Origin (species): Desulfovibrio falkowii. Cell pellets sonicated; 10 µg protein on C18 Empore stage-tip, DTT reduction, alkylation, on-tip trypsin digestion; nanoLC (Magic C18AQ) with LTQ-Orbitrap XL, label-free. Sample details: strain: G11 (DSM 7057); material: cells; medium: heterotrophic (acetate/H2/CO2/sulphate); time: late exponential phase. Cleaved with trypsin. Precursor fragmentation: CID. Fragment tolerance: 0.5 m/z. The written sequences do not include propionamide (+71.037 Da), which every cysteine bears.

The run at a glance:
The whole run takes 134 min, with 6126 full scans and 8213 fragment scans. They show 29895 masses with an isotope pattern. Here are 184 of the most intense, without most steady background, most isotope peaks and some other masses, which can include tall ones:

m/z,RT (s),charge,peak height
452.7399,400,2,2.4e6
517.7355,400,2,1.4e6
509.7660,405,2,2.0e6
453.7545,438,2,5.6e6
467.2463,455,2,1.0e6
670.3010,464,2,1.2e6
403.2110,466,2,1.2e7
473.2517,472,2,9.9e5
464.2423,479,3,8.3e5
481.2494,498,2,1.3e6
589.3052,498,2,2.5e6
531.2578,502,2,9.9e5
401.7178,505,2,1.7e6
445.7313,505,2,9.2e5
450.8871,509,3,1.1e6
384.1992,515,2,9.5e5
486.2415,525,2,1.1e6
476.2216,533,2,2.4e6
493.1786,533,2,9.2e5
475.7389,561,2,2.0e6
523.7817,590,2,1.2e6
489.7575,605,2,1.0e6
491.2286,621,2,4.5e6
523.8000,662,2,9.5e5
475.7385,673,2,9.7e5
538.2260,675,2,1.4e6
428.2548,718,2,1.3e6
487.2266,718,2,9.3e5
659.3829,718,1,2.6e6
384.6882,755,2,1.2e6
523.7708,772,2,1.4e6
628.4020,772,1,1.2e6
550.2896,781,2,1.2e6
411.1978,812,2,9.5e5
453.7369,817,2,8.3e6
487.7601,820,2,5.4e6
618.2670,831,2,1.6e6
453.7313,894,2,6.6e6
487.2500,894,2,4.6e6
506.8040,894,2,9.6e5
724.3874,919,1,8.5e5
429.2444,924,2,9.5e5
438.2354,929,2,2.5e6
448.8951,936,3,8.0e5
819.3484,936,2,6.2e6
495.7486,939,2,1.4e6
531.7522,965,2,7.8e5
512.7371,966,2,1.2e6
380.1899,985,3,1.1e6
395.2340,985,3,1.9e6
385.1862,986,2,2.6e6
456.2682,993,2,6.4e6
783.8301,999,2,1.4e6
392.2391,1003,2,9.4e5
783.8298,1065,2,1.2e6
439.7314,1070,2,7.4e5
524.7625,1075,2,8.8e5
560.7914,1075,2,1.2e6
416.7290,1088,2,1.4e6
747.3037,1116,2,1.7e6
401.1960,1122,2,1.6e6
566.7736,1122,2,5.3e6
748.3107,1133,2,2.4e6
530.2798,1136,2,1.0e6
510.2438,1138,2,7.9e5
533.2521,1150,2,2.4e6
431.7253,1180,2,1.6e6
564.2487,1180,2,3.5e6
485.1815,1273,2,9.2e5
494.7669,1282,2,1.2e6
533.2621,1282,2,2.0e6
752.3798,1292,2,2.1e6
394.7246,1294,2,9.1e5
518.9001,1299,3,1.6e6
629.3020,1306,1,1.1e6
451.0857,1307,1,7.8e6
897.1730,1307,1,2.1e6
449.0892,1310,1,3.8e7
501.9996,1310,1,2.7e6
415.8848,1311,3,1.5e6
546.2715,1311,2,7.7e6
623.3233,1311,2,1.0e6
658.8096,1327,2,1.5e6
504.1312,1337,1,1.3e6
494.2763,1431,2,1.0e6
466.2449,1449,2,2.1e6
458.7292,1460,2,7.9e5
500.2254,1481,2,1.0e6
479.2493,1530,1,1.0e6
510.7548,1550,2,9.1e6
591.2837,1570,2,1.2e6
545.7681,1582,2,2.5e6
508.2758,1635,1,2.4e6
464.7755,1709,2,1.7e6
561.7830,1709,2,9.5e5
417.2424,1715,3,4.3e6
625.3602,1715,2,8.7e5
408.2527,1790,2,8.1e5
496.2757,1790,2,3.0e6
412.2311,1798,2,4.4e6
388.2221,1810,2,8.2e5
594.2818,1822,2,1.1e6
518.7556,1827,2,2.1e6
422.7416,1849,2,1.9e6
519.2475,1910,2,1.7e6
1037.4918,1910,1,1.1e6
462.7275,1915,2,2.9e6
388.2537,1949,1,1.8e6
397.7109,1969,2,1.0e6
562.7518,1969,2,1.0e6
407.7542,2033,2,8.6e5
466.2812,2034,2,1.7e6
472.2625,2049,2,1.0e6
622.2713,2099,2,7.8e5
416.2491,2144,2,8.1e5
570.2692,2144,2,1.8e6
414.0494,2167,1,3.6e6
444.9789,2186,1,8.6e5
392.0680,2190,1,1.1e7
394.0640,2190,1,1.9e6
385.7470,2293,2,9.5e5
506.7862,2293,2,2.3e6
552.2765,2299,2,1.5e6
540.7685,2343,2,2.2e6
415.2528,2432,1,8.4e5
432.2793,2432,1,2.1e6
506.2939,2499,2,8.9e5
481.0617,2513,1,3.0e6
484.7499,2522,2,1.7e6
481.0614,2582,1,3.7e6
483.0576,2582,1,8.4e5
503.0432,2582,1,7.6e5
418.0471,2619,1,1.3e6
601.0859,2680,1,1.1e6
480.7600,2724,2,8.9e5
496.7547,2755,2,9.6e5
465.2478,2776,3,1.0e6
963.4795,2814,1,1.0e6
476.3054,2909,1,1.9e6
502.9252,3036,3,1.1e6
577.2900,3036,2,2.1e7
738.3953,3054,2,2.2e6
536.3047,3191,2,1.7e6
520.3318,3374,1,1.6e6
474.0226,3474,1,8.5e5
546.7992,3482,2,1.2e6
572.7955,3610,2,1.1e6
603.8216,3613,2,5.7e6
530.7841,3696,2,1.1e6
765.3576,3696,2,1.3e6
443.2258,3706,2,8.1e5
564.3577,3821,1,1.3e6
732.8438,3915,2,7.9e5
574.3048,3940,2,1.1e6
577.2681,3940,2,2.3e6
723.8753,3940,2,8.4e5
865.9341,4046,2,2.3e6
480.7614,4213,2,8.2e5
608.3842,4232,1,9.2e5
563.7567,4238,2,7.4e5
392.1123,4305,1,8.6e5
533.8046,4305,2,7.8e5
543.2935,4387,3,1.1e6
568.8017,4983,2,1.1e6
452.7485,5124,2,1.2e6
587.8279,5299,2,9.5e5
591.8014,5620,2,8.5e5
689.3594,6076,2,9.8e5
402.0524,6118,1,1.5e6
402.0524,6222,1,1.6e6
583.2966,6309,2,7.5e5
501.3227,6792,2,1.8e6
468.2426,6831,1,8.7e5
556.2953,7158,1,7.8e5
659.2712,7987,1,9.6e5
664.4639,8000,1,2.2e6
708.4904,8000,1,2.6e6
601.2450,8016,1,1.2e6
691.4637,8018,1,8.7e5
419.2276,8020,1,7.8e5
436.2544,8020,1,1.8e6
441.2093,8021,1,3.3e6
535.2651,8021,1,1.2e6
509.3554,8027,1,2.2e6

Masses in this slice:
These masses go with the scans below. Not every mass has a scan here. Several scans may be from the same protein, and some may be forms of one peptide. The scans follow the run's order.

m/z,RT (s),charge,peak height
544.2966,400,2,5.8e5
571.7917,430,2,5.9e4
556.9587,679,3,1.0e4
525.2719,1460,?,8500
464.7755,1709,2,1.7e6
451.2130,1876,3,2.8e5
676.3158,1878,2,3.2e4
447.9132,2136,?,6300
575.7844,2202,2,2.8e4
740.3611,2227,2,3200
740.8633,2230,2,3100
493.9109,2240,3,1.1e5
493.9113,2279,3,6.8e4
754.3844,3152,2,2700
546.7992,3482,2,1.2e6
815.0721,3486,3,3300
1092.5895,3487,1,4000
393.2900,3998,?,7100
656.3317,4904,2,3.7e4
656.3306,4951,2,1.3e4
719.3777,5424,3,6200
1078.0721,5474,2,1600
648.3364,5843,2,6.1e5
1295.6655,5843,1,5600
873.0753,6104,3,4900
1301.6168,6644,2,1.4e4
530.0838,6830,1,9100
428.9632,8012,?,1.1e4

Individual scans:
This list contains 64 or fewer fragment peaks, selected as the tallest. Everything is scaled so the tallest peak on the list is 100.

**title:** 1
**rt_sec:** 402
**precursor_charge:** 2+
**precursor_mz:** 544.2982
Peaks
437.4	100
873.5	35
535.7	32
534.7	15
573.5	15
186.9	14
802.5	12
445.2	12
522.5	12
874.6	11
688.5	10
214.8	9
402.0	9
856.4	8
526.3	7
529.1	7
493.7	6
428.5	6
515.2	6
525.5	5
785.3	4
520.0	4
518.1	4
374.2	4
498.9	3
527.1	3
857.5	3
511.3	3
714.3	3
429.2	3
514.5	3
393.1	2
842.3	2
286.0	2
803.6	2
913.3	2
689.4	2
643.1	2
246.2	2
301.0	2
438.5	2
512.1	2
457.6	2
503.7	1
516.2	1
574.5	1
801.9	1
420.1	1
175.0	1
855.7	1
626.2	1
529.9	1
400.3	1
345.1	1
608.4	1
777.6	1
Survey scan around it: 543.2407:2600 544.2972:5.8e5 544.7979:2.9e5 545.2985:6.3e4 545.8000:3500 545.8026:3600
Peaks accounted for: 286.0 [b3]; 374.2 [y3]; 402.0 [y7(2+)]; 437.4 [y8(2+)]; 445.2 [y4]; 493.7 [y9(2+)]; 515.2 [b5]; 516.2 [b5 iso1]; 535.7 [prec-H2O(2+)]; 573.5 [y5]; 574.5 [y5 iso1]; 688.5 [y6]; 689.4 [y6 iso1]; 714.3 [b7]; 785.3 [y7-NH3]; 802.5 [y7]; 803.6 [y7 iso1]; 842.3 [b8]; 856.4 [y8-NH3]; 857.5 [y8-NH3 iso1]; 873.5 [y8]; 874.6 [y8 iso1]; 913.3 [b9]
Proposed peptide: TIANDKAQAR, probability 99%
Source protein: Branched-chain amino acid ABC transporter substrate-binding protein (Defa_08580, A0ABQ0E7C3)

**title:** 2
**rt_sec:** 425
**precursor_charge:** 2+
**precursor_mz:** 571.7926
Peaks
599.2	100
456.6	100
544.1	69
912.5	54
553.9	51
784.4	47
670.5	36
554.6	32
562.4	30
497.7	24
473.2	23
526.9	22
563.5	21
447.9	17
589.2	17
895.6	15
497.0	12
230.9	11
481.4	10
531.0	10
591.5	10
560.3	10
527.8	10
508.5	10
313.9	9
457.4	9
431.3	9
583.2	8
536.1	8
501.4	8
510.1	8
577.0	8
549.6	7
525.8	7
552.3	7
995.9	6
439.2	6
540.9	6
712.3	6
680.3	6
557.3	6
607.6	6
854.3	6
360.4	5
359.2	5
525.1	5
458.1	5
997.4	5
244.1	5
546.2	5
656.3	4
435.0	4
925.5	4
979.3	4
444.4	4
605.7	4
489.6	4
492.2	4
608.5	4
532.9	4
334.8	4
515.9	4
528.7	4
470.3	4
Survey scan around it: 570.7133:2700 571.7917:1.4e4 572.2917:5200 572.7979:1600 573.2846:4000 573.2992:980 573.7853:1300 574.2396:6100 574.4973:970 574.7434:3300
Peaks accounted for: 230.9 [b2]; 359.2 [b3]; 431.3 [y5]; 456.6 [y10(2+)]; 473.2 [b4]; 544.1 [b5]; 562.4 [prec-H2O(2+)]; 599.2 [y7]; 670.5 [y8]; 712.3 [b7]; 784.4 [y9]; 854.3 [b9]; 912.5 [y10]; 925.5 [b10]
Proposed peptide: TEQNAPAAAAAK, probability 99%
Source protein: FAD/NAD(P)-binding protein (Defa_00830, A0ABQ0E4P4)

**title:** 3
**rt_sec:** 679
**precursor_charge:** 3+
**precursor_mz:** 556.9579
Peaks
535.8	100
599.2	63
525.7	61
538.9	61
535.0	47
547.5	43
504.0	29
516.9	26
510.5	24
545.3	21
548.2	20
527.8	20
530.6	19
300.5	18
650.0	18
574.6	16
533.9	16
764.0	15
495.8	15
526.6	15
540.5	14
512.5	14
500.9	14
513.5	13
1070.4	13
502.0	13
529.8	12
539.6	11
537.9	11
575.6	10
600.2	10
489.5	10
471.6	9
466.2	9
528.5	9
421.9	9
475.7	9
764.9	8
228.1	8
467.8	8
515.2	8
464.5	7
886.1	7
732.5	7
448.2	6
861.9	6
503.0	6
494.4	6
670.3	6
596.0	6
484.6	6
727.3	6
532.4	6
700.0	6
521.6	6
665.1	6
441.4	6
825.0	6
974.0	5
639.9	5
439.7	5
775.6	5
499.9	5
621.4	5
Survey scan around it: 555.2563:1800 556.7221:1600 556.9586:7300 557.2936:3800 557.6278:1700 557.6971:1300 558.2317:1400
Against scan 2, the neutral mass is about 526.28 Da heavier. Recurring here: that scan's y7 and y8. Moved by the same mass: that scan's b5 to 1070.4 (b10 here).
Peaks accounted for: 300.5 [y7(2+)]; 512.5 [y11-H2O(2+)]; 521.6 [y11(2+)]; 535.8 [b10(2+)]; 599.2 [y7]; 600.2 [y7 iso1]; 650.0 [y13(2+)]; 670.3 [y8]; 764.0 [y15(2+)]; 1070.4 [b10]
Proposed peptide: AAEVRTEQNAPAAAAAK, probability 60%
Source protein: FAD/NAD(P)-binding protein (Defa_00830, A0ABQ0E4P4), if the peptide is right

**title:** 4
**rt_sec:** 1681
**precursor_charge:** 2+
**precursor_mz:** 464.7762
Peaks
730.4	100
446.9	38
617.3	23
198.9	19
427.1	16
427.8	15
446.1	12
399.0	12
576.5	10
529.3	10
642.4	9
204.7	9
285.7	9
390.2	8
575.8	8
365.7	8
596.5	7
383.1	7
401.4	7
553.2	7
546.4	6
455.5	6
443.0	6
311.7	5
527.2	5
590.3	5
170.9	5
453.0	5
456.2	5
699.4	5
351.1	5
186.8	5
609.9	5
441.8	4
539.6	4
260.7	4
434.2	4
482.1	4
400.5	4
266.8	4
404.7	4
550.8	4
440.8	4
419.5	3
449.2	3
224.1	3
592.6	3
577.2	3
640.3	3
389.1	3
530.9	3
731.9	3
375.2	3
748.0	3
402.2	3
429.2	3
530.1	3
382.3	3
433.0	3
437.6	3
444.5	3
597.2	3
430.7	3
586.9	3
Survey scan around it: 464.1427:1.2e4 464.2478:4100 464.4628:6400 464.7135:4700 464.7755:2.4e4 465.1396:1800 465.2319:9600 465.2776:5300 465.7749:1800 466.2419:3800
Peaks accounted for: 198.9 [b2]; 529.3 [y5-NH3]; 530.1 [y5-NH3 iso1]; 617.3 [y6]; 730.4 [y7]
Proposed peptide: VVIADVNAK, probability 95%
Source protein: Branched-chain amino acid ABC transporter substrate-binding protein (Defa_08580, A0ABQ0E7C3)

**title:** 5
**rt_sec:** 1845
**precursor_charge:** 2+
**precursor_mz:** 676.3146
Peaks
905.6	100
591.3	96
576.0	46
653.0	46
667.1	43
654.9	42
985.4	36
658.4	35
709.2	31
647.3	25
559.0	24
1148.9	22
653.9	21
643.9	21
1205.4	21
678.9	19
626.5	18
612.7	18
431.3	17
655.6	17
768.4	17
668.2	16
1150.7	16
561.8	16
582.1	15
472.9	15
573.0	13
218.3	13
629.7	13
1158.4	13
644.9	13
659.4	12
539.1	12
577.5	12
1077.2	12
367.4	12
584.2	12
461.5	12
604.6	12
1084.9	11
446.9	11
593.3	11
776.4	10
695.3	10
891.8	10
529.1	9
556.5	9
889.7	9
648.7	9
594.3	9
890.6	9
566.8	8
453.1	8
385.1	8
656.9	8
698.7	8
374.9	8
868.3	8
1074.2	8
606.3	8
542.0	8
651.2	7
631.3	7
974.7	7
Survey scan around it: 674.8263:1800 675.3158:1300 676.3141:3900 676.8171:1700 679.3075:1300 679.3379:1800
Peaks accounted for: 367.4 [y3]; 539.1 [y5]; 556.5 [a5]; 584.2 [b5]; 591.3 [y10(2+)]; 653.0 [y6]; 653.9 [y6 iso1]; 667.1 [prec-H2O(2+)]; 768.4 [y7]; 905.6 [y8]; 985.4 [b9]; 1205.4 [b11]
Proposed peptide: VAYLHDNGDYGK, probability 99%
Source protein: Branched-chain amino acid ABC transporter substrate-binding protein (Defa_08580, A0ABQ0E7C3)

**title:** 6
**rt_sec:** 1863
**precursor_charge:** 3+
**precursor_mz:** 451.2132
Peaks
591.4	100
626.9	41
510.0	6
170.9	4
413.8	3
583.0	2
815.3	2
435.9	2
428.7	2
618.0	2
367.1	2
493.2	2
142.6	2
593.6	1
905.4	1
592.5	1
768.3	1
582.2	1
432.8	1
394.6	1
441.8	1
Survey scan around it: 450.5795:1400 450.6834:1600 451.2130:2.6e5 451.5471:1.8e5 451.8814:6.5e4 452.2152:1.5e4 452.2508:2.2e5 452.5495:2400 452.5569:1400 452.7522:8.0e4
Same neutral mass as scan 5, at another charge and at about the same time. The peaks in common include that scan's y7, y8 and y10(2+).
Peaks accounted for: 170.9 [b2]; 510.0 [y9(2+)]; 591.4 [y10(2+)]; 626.9 [y11(2+)]; 768.3 [y7]; 905.4 [y8]
Proposed peptide: VAYLHDNGDYGK, probability 99%
Source protein: Branched-chain amino acid ABC transporter substrate-binding protein (Defa_08580, A0ABQ0E7C3)

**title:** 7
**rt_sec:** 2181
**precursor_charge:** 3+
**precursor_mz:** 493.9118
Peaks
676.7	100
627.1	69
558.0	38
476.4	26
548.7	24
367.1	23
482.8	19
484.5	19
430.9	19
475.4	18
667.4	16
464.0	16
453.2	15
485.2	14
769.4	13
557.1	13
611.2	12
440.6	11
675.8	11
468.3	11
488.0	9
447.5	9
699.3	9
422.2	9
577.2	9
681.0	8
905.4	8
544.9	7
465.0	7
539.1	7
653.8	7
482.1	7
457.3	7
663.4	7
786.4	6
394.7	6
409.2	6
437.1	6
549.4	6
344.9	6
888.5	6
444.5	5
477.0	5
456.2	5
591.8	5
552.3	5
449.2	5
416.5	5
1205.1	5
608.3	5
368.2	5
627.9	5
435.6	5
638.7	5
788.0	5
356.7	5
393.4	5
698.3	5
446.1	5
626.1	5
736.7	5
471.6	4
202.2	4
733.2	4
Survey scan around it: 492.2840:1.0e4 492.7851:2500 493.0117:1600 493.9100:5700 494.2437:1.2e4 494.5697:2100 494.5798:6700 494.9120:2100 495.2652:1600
Peaks accounted for: 356.7 [b6(2+)]; 367.1 [y3]; 368.2 [y3 iso1]; 453.2 [y8(2+)]; 488.0 [prec-H2O(3+)]; 548.7 [b10-NH3(2+) or b10-H2O(2+)]; 627.1 [y11(2+)]; 667.4 [b12(2+) or y12-H2O(2+)]; 676.7 [y12(2+)]; 905.4 [y8]
Proposed peptide: KVAYLHDNGDYGK, probability 99%
Source protein: Branched-chain amino acid ABC transporter substrate-binding protein (Defa_08580, A0ABQ0E7C3)

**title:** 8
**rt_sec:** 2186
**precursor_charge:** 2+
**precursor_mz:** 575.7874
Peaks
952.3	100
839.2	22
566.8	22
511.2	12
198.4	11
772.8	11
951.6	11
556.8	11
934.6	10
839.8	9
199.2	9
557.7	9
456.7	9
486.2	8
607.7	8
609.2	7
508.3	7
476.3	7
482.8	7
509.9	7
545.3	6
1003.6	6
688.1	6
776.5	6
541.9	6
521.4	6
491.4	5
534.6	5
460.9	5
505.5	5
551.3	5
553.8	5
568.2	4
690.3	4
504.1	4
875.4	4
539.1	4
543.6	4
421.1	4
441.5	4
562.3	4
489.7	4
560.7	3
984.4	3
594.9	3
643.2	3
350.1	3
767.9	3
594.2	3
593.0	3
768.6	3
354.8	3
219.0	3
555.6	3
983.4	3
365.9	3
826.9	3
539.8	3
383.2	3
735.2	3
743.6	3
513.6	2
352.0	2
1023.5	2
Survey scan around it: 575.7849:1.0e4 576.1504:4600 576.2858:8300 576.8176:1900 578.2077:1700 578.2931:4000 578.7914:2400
Peaks accounted for: 508.3 [y4]; 566.8 [prec-H2O(2+)]; 609.2 [y5]; 643.2 [b6]; 839.2 [y7]; 952.3 [y8]
Proposed peptide: VVLDDTETMK, probability 95%
Source protein: FAD/NAD(P)-binding protein (Defa_00830, A0ABQ0E4P4)

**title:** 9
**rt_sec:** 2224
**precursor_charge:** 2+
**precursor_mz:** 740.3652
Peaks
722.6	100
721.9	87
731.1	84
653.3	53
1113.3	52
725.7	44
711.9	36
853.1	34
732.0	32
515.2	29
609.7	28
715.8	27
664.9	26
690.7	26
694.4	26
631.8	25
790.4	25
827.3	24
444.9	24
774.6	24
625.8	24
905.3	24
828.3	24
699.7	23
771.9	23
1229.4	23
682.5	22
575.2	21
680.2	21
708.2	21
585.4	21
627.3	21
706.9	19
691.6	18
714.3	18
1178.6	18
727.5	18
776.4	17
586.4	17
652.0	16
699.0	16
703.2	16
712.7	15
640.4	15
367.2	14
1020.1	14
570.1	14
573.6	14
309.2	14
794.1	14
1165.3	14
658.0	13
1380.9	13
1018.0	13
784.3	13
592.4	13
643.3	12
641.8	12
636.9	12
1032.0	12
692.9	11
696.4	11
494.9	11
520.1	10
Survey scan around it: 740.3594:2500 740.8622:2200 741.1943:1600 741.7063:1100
Compared with scan 5, this peptide measures about 128.10 Da heavier. Recurring here: that scan's y3, y6 and y8. Shifted by that mass: that scan's b9 to 1113.3 (b10 here).
Peaks accounted for: 367.2 [y3]; 575.2 [b5]; 653.3 [y6]; 694.4 [b6-H2O]; 731.1 [prec-H2O(2+)]; 827.3 [b7]; 905.3 [y8]; 1113.3 [b10]
Proposed peptide: KVAYLHDNGDYGK, probability 95%
Source protein: Branched-chain amino acid ABC transporter substrate-binding protein (Defa_08580, A0ABQ0E7C3)

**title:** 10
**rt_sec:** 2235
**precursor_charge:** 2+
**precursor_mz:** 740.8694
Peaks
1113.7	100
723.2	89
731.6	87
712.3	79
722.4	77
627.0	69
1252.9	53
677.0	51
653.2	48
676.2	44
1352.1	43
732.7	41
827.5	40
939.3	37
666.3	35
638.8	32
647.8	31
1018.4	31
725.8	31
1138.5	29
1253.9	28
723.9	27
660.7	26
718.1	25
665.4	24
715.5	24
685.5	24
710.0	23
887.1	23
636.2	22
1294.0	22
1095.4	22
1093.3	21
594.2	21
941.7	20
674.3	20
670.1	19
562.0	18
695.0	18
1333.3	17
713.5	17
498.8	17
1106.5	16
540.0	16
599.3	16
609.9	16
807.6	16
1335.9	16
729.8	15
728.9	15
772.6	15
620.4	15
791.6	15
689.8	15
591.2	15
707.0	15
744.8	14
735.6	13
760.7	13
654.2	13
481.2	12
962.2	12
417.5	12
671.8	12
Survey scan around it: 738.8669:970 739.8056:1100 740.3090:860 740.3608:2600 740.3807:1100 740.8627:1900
Peaks accounted for: 627.0 [y11(2+)]; 636.2 [y6-NH3]; 638.8 [b11(2+)]; 653.2 [y6]; 654.2 [y6 iso1]; 676.2 [y12(2+)]; 712.3 [b6]; 713.5 [b6 iso1]; 731.6 [prec-H2O(2+)]; 827.5 [b7]; 941.7 [b8]; 1018.4 [y9]; 1113.7 [b10]
Proposed peptide: KVAYLHDNGDYGK with an M+1 precursor, probability 99%
Source protein: Branched-chain amino acid ABC transporter substrate-binding protein (Defa_08580, A0ABQ0E7C3)

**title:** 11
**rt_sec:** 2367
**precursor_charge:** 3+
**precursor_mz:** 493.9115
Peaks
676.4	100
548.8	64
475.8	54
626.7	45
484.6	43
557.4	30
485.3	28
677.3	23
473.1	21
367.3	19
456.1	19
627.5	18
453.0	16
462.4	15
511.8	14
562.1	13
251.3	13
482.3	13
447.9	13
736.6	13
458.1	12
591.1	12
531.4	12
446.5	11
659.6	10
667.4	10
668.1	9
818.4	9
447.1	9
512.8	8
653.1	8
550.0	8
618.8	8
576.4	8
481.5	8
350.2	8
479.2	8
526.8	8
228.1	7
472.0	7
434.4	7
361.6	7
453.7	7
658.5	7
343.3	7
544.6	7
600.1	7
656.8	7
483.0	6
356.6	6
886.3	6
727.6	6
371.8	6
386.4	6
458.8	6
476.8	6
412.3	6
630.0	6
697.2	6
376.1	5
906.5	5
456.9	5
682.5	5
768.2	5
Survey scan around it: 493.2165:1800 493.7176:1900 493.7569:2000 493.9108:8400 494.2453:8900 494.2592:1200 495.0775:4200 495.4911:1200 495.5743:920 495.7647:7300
Same precursor as scan 7, but 3 min later. The peaks in common include that scan's y3, y11(2+) and y12(2+).
Peaks accounted for: 228.1 [b2]; 350.2 [y3-NH3]; 367.3 [y3]; 462.4 [b4]; 482.3 [y4]; 557.4 [b10(2+)]; 626.7 [y11(2+)]; 667.4 [b12(2+) or y12-H2O(2+)]; 676.4 [y12(2+)]
Proposed peptide: KVAYLHDNGDYGK, probability 99%
Source protein: Branched-chain amino acid ABC transporter substrate-binding protein (Defa_08580, A0ABQ0E7C3)

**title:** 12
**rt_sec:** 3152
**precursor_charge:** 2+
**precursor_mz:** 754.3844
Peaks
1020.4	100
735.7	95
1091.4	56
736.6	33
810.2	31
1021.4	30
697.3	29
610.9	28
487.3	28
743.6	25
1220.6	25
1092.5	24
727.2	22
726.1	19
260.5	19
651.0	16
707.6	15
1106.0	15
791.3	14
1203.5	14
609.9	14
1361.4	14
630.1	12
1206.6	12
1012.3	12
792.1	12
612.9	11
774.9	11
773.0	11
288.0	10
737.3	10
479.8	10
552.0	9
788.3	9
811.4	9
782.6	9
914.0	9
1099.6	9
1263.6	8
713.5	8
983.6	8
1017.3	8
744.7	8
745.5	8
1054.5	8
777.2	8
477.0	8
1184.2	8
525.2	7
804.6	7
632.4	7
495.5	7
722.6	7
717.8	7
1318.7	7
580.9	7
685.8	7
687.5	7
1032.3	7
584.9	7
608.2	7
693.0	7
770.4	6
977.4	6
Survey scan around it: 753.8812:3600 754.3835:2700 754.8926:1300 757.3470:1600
Peaks accounted for: no ion series assigned
Proposed peptide: no peptide assigned

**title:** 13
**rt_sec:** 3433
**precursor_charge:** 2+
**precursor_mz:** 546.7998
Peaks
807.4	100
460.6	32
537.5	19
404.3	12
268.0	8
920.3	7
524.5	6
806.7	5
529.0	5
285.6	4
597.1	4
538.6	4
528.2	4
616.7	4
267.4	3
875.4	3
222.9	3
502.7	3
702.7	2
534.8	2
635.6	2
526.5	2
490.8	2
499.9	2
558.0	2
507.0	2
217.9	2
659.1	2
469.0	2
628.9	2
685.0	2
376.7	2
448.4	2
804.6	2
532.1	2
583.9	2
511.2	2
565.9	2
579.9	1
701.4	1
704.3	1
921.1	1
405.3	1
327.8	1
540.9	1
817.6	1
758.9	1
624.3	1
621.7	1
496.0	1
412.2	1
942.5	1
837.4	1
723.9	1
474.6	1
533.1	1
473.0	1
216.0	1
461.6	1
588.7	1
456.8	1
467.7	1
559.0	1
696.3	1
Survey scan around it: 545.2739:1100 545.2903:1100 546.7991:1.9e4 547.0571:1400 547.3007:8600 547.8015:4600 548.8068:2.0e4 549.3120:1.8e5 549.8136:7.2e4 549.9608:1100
Peaks accounted for: 217.9 [y2]; 268.0 [b3-H2O]; 404.3 [y7(2+)]; 460.6 [y8(2+)]; 537.5 [prec-H2O(2+)]; 597.1 [y5]; 807.4 [y7]; 875.4 [b8]; 920.3 [y8]
Proposed peptide: ATLPLYTDAK, probability 99%
Source protein: Branched-chain amino acid ABC transporter substrate-binding protein (Defa_08580, A0ABQ0E7C3)

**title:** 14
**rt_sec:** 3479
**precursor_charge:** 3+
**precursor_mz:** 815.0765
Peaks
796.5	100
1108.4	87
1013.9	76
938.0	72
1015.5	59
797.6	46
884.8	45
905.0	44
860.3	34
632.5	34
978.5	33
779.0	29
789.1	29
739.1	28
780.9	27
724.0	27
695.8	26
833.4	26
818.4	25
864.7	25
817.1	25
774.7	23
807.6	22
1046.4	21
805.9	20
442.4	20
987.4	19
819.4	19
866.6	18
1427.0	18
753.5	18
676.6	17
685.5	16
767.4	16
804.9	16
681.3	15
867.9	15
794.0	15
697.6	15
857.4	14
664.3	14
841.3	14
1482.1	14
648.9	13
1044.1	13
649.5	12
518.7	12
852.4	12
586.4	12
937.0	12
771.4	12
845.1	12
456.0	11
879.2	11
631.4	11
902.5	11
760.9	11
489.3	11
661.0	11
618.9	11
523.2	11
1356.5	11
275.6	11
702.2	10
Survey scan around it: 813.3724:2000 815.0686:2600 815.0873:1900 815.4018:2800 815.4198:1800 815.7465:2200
Peaks accounted for: 442.4 [a4 or b8(2+)]; 676.6 [y7]; 771.4 [y8-H2O]; 780.9 [y14(2+)]; 884.8 [b15(2+)]; 902.5 [y16(2+)]; 938.0 [y17(2+)]; 978.5 [y18-H2O(2+)]; 987.4 [y18(2+)]; 1015.5 [y10]; 1044.1 [y19(2+)]; 1108.4 [y20(2+)]
Proposed peptide: QVELVAQDDQCKPELATNAATK, probability 90%
Source protein: Branched-chain amino acid ABC transporter substrate-binding protein (Defa_08580, A0ABQ0E7C3)

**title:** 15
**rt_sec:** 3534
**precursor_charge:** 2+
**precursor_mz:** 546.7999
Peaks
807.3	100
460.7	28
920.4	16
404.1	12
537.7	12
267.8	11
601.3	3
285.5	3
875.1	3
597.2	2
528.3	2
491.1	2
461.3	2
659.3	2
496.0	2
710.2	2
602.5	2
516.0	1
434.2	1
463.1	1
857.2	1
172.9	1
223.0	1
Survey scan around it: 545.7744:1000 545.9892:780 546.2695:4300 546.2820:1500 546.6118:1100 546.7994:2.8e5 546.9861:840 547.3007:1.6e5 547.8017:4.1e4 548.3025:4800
The same precursor as scan 13, but 2 min later. Recurring here: that scan's y5, y7, y7(2+), y8 and y8(2+).
Peaks accounted for: 267.8 [b3-H2O]; 404.1 [y7(2+)]; 460.7 [y8(2+)]; 537.7 [prec-H2O(2+)]; 597.2 [y5]; 659.3 [b6]; 807.3 [y7]; 920.4 [y8]
Proposed peptide: ATLPLYTDAK, probability 99%
Source protein: Branched-chain amino acid ABC transporter substrate-binding protein (Defa_08580, A0ABQ0E7C3)

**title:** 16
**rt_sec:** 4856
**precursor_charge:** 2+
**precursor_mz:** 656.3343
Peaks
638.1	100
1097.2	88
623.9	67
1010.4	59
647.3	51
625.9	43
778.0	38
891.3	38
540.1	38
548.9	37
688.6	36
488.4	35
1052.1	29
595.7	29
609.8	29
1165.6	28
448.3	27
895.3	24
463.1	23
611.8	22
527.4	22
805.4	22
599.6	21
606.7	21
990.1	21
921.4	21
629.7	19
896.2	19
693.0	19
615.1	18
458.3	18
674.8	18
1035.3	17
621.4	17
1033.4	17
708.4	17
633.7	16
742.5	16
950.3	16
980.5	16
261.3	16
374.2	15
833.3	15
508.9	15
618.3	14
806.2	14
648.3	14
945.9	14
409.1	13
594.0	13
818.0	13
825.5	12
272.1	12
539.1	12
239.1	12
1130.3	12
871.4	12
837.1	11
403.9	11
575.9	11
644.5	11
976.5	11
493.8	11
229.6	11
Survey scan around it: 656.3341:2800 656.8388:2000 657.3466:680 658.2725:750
Peaks accounted for: 374.2 [y3]; 448.3 [y7(2+)]; 488.4 [y4]; 647.3 [prec-H2O(2+)]; 895.3 [y7]; 921.4 [b8-NH3]; 1010.4 [y8]; 1035.3 [b9-NH3]; 1097.2 [y9]; 1165.6 [b10]
Proposed peptide: LTSDFM(+15.99)LNNLK, probability 99%
Source protein: Branched-chain amino acid ABC transporter substrate-binding protein (Defa_08580, A0ABQ0E7C3)

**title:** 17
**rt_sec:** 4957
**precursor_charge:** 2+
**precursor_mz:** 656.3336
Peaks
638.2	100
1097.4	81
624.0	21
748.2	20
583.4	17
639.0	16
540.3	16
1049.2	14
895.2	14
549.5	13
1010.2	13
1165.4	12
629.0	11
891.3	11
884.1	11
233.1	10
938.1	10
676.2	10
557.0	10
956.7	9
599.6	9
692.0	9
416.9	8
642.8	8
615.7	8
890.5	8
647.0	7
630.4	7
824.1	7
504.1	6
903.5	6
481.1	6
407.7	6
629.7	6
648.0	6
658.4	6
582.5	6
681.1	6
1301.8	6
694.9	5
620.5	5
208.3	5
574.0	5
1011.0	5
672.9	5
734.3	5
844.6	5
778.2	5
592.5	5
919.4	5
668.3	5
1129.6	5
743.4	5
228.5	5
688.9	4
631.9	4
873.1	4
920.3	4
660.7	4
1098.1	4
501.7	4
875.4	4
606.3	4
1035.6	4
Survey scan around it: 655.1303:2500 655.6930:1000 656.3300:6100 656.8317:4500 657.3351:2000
Same precursor as scan 16, but 2 min later. The peaks in common include that scan's b10, y7, y8 and y9.
Peaks accounted for: 416.9 [b4]; 599.6 [y10(2+)]; 748.2 [y6]; 824.1 [b7]; 895.2 [y7]; 938.1 [b8]; 1010.2 [y8]; 1011.0 [y8 iso1]; 1097.4 [y9]; 1165.4 [b10]
Proposed peptide: LTSDFM(+15.99)LNNLK, probability 99%
Source protein: Branched-chain amino acid ABC transporter substrate-binding protein (Defa_08580, A0ABQ0E7C3)

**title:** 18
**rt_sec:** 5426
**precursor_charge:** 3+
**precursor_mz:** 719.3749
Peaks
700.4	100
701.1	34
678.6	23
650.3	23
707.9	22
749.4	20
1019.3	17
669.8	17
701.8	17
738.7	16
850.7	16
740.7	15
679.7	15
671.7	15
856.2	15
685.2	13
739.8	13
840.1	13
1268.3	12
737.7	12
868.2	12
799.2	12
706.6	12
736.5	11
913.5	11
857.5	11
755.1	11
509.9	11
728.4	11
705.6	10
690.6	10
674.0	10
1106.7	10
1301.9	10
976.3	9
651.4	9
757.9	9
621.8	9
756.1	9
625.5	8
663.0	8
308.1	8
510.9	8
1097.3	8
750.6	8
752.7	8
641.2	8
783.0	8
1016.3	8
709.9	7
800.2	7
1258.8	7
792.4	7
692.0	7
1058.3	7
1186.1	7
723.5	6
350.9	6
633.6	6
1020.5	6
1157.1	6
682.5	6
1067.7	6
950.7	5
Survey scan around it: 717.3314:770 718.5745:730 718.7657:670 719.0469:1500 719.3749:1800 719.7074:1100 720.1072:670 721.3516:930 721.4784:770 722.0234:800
Peaks accounted for: 641.2 [b14-H2O(2+)]; 650.3 [b14(2+)]; 669.8 [b15-H2O(2+)]; 678.6 [b15(2+)]; 700.4 [y7]; 728.4 [b16(2+)]; 799.2 [y8]; 800.2 [y8 iso1]; 856.2 [y9]; 1019.3 [y10]; 1020.5 [y10 iso1]
Proposed peptide: IGVAGAHSGDLASYGVPSLNAAK with an M+1 precursor, probability 85%
Source protein: Branched-chain amino acid ABC transporter substrate-binding protein (Defa_08580, A0ABQ0E7C3)

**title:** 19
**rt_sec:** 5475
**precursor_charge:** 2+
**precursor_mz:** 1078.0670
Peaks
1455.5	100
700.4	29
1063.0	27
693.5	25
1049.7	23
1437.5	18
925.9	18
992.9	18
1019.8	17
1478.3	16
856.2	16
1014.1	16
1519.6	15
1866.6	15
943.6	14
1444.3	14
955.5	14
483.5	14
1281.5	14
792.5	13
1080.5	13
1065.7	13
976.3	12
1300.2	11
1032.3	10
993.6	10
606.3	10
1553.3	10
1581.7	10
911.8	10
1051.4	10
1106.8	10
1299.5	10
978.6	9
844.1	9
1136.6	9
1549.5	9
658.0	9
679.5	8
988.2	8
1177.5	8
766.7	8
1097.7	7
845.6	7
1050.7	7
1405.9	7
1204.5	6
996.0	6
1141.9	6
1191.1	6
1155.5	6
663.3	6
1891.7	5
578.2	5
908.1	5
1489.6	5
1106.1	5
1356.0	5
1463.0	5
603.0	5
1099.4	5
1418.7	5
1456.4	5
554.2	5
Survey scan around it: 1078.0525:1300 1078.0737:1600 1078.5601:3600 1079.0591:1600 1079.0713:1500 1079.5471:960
Peaks accounted for: 578.2 [a7]; 606.3 [b7]; 693.5 [b8]; 700.4 [y7]; 844.1 [y17(2+)]; 856.2 [y9]; 908.1 [y19(2+)]; 943.6 [y20(2+)]; 978.6 [b11]; 992.9 [y21(2+)]; 1049.7 [b12]; 1050.7 [b12 iso1]; 1106.8 [y11]; 1136.6 [b13]; 1177.5 [y12]; 1299.5 [b14]; 1405.9 [y14]; 1455.5 [b16]; 1456.4 [b16 iso1]
Proposed peptide: IGVAGAHSGDLASYGVPSLNAAK, probability 90%
Source protein: Branched-chain amino acid ABC transporter substrate-binding protein (Defa_08580, A0ABQ0E7C3)

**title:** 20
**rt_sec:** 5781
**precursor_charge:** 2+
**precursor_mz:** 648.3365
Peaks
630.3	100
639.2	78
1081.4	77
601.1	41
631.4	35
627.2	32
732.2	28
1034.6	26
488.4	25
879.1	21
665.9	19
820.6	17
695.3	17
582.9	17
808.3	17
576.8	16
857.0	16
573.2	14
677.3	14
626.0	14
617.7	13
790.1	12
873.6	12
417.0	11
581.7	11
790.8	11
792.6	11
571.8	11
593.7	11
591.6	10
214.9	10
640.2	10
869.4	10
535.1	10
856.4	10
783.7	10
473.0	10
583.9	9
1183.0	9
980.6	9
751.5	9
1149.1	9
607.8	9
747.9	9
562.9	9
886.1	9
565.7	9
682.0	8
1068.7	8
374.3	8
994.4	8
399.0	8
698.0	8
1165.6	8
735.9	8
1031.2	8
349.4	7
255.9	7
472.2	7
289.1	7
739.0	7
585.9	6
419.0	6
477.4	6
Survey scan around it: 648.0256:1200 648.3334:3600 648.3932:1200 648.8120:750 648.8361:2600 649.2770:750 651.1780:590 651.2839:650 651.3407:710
Against scan 17, the neutral mass is about 15.99 Da lighter. The peaks in common include scan 17's b4. Shifted by that mass: scan 17's b7 to 808.3, y6 to 732.2, y7 to 879.1, y8 to 994.4, y9 to 1081.4.
Peaks accounted for: 214.9 [b2]; 374.3 [y3]; 399.0 [b4-H2O]; 417.0 [b4]; 591.6 [y10(2+)]; 601.1 [y5]; 639.2 [prec-H2O(2+)]; 695.3 [b6]; 732.2 [y6]; 790.1 [b7-H2O]; 808.3 [b7]; 879.1 [y7]; 994.4 [y8]; 1081.4 [y9]
Proposed peptide: LTSDFMLNNLK, probability 99%
Source protein: Branched-chain amino acid ABC transporter substrate-binding protein (Defa_08580, A0ABQ0E7C3)

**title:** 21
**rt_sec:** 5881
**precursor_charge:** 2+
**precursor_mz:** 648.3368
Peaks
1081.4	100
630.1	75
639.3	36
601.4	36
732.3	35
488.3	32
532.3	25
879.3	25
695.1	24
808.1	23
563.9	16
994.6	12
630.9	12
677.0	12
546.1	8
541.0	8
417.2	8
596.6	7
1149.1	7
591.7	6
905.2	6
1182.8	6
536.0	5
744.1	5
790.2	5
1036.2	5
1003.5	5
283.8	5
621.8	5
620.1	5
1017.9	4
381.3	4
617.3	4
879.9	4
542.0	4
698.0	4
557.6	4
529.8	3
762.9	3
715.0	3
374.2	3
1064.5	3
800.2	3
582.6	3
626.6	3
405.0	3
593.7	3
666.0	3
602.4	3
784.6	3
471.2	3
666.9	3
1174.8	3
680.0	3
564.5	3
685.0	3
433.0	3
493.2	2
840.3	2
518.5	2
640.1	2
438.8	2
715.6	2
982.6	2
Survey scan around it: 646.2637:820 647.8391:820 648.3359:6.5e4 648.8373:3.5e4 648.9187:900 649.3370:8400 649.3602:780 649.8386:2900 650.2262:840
The same precursor as scan 20, but 2 min later. The peaks in common include scan 20's b6, b7, y3, y5, y6, y7, y8 and y9.
Peaks accounted for: 374.2 [y3]; 417.2 [b4]; 471.2 [y4-NH3]; 488.3 [y4]; 532.3 [y9-H2O(2+)]; 546.1 [b5-H2O]; 563.9 [b5]; 601.4 [y5]; 602.4 [y5 iso1]; 639.3 [prec-H2O(2+)]; 677.0 [b6-H2O]; 695.1 [b6]; 732.3 [y6]; 790.2 [b7-H2O]; 808.1 [b7]; 879.3 [y7]; 994.6 [y8]; 1036.2 [b9]; 1081.4 [y9]
Proposed peptide: LTSDFMLNNLK, probability 99%
Source protein: Branched-chain amino acid ABC transporter substrate-binding protein (Defa_08580, A0ABQ0E7C3)

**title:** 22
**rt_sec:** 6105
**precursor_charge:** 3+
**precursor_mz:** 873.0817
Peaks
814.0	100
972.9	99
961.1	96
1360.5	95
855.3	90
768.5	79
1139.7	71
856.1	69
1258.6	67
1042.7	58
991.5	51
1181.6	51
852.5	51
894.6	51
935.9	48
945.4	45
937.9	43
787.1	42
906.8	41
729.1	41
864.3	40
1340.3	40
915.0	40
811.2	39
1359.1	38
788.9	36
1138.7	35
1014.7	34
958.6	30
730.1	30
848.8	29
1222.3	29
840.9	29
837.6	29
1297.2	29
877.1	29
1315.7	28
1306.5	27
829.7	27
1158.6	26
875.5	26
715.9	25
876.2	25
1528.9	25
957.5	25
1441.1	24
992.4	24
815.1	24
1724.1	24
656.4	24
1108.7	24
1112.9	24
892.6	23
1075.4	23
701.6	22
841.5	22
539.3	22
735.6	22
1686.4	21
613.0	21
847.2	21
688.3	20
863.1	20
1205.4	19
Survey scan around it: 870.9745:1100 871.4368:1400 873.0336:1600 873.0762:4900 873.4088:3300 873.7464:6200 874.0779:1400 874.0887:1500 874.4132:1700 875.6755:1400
Peaks accounted for: 729.1 [y5]; 814.0 [y14(2+)]; 864.3 [y15(2+)]; 915.0 [y16(2+)]; 935.9 [b19-H2O(2+)]; 945.4 [b19(2+)]; 957.5 [y7]; 991.5 [b10]; 992.4 [b10 iso1]; 1014.7 [y8]; 1042.7 [y19(2+)]; 1075.4 [b21(2+)]; 1139.7 [b22-H2O(2+)]; 1222.3 [b23(2+)]; 1258.6 [y10 or b13]
Proposed peptide: IVSM(+15.99)SPSATTPGLTEDGNNPYFFR, probability 90%
Source protein: Branched-chain amino acid ABC transporter substrate-binding protein (Defa_08580, A0ABQ0E7C3)

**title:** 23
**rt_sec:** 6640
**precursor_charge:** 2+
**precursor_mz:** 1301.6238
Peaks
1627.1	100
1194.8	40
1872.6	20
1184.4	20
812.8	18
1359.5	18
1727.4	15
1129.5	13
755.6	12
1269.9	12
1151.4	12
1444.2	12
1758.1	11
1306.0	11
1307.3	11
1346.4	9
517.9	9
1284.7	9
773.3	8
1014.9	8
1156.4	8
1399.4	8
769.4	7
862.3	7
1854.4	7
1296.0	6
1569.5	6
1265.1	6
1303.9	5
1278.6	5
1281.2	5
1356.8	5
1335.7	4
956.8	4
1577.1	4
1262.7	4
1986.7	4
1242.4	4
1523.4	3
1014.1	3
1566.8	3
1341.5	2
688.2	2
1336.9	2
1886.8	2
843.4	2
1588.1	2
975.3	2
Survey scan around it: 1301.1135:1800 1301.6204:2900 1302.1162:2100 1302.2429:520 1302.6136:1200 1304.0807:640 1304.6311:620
Peaks accounted for: 773.3 [b8]; 843.4 [y6]; 975.3 [b10]; 1129.5 [y9 or b12]; 1151.4 [y21(2+)]; 1194.8 [y22(2+)]; 1242.4 [b13]; 1341.5 [y11-H2O]; 1359.5 [y11]; 1627.1 [y14]; 1872.6 [b19]; 1986.7 [y18]
Proposed peptide: IVSMSPSATTPGLTEDGNNPYFFR with an M+1 precursor, probability 99%
Source protein: Branched-chain amino acid ABC transporter substrate-binding protein (Defa_08580, A0ABQ0E7C3)

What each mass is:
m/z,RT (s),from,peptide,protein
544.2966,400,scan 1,TIANDKAQAR,Branched-chain amino acid ABC transporter substrate-binding protein (A0ABQ0E7C3)
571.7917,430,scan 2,TEQNAPAAAAAK,FAD/NAD(P)-binding protein (A0ABQ0E4P4)
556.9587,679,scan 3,AAEVRTEQNAPAAAAAK (uncertain),"FAD/NAD(P)-binding protein (A0ABQ0E4P4), if the peptide is right"
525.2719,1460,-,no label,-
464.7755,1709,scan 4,VVIADVNAK,Branched-chain amino acid ABC transporter substrate-binding protein (A0ABQ0E7C3)
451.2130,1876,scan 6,VAYLHDNGDYGK,Branched-chain amino acid ABC transporter substrate-binding protein (A0ABQ0E7C3)
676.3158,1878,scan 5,VAYLHDNGDYGK,Branched-chain amino acid ABC transporter substrate-binding protein (A0ABQ0E7C3)
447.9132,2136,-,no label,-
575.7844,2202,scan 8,VVLDDTETMK,FAD/NAD(P)-binding protein (A0ABQ0E4P4)
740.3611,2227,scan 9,KVAYLHDNGDYGK,Branched-chain amino acid ABC transporter substrate-binding protein (A0ABQ0E7C3)
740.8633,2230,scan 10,KVAYLHDNGDYGK with an M+1 precursor,Branched-chain amino acid ABC transporter substrate-binding protein (A0ABQ0E7C3)
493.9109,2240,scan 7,KVAYLHDNGDYGK,Branched-chain amino acid ABC transporter substrate-binding protein (A0ABQ0E7C3)
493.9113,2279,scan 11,KVAYLHDNGDYGK,Branched-chain amino acid ABC transporter substrate-binding protein (A0ABQ0E7C3)
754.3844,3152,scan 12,no label,-
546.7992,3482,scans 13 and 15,ATLPLYTDAK,Branched-chain amino acid ABC transporter substrate-binding protein (A0ABQ0E7C3)
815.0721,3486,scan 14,QVELVAQDDQCKPELATNAATK,Branched-chain amino acid ABC transporter substrate-binding protein (A0ABQ0E7C3)
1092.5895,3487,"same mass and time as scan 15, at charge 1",ATLPLYTDAK,Branched-chain amino acid ABC transporter substrate-binding protein (A0ABQ0E7C3)
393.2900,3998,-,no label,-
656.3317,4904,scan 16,LTSDFM(+15.99)LNNLK,Branched-chain amino acid ABC transporter substrate-binding protein (A0ABQ0E7C3)
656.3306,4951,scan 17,LTSDFM(+15.99)LNNLK,Branched-chain amino acid ABC transporter substrate-binding protein (A0ABQ0E7C3)
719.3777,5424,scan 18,IGVAGAHSGDLASYGVPSLNAAK with an M+1 precursor,Branched-chain amino acid ABC transporter substrate-binding protein (A0ABQ0E7C3)
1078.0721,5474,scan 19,IGVAGAHSGDLASYGVPSLNAAK,Branched-chain amino acid ABC transporter substrate-binding protein (A0ABQ0E7C3)
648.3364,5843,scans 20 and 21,LTSDFMLNNLK,Branched-chain amino acid ABC transporter substrate-binding protein (A0ABQ0E7C3)
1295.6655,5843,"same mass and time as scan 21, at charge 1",LTSDFMLNNLK,Branched-chain amino acid ABC transporter substrate-binding protein (A0ABQ0E7C3)
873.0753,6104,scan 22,IVSM(+15.99)SPSATTPGLTEDGNNPYFFR,Branched-chain amino acid ABC transporter substrate-binding protein (A0ABQ0E7C3)
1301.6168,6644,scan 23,IVSMSPSATTPGLTEDGNNPYFFR with an M+1 precursor,Branched-chain amino acid ABC transporter substrate-binding protein (A0ABQ0E7C3)
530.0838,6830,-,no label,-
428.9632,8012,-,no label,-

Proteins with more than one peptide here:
- Scans 1, 4, 5, 6, 7, 9, 10, 11, 13, 14, 15, 16, 17, 18, 19, 20, 21, 22 and 23: 9 peptides of Branched-chain amino acid ABC transporter substrate-binding protein (Defa_08580, A0ABQ0E7C3). These scans cover residues 29-60, 67-88, 108-162 and 165-177 of its 376 residues.
- Scans 2 and 8: 2 peptides of FAD/NAD(P)-binding protein (Defa_00830, A0ABQ0E4P4). These scans cover residues 30-41 and 89-98 of its 337 residues. Scan 3 may belong here too.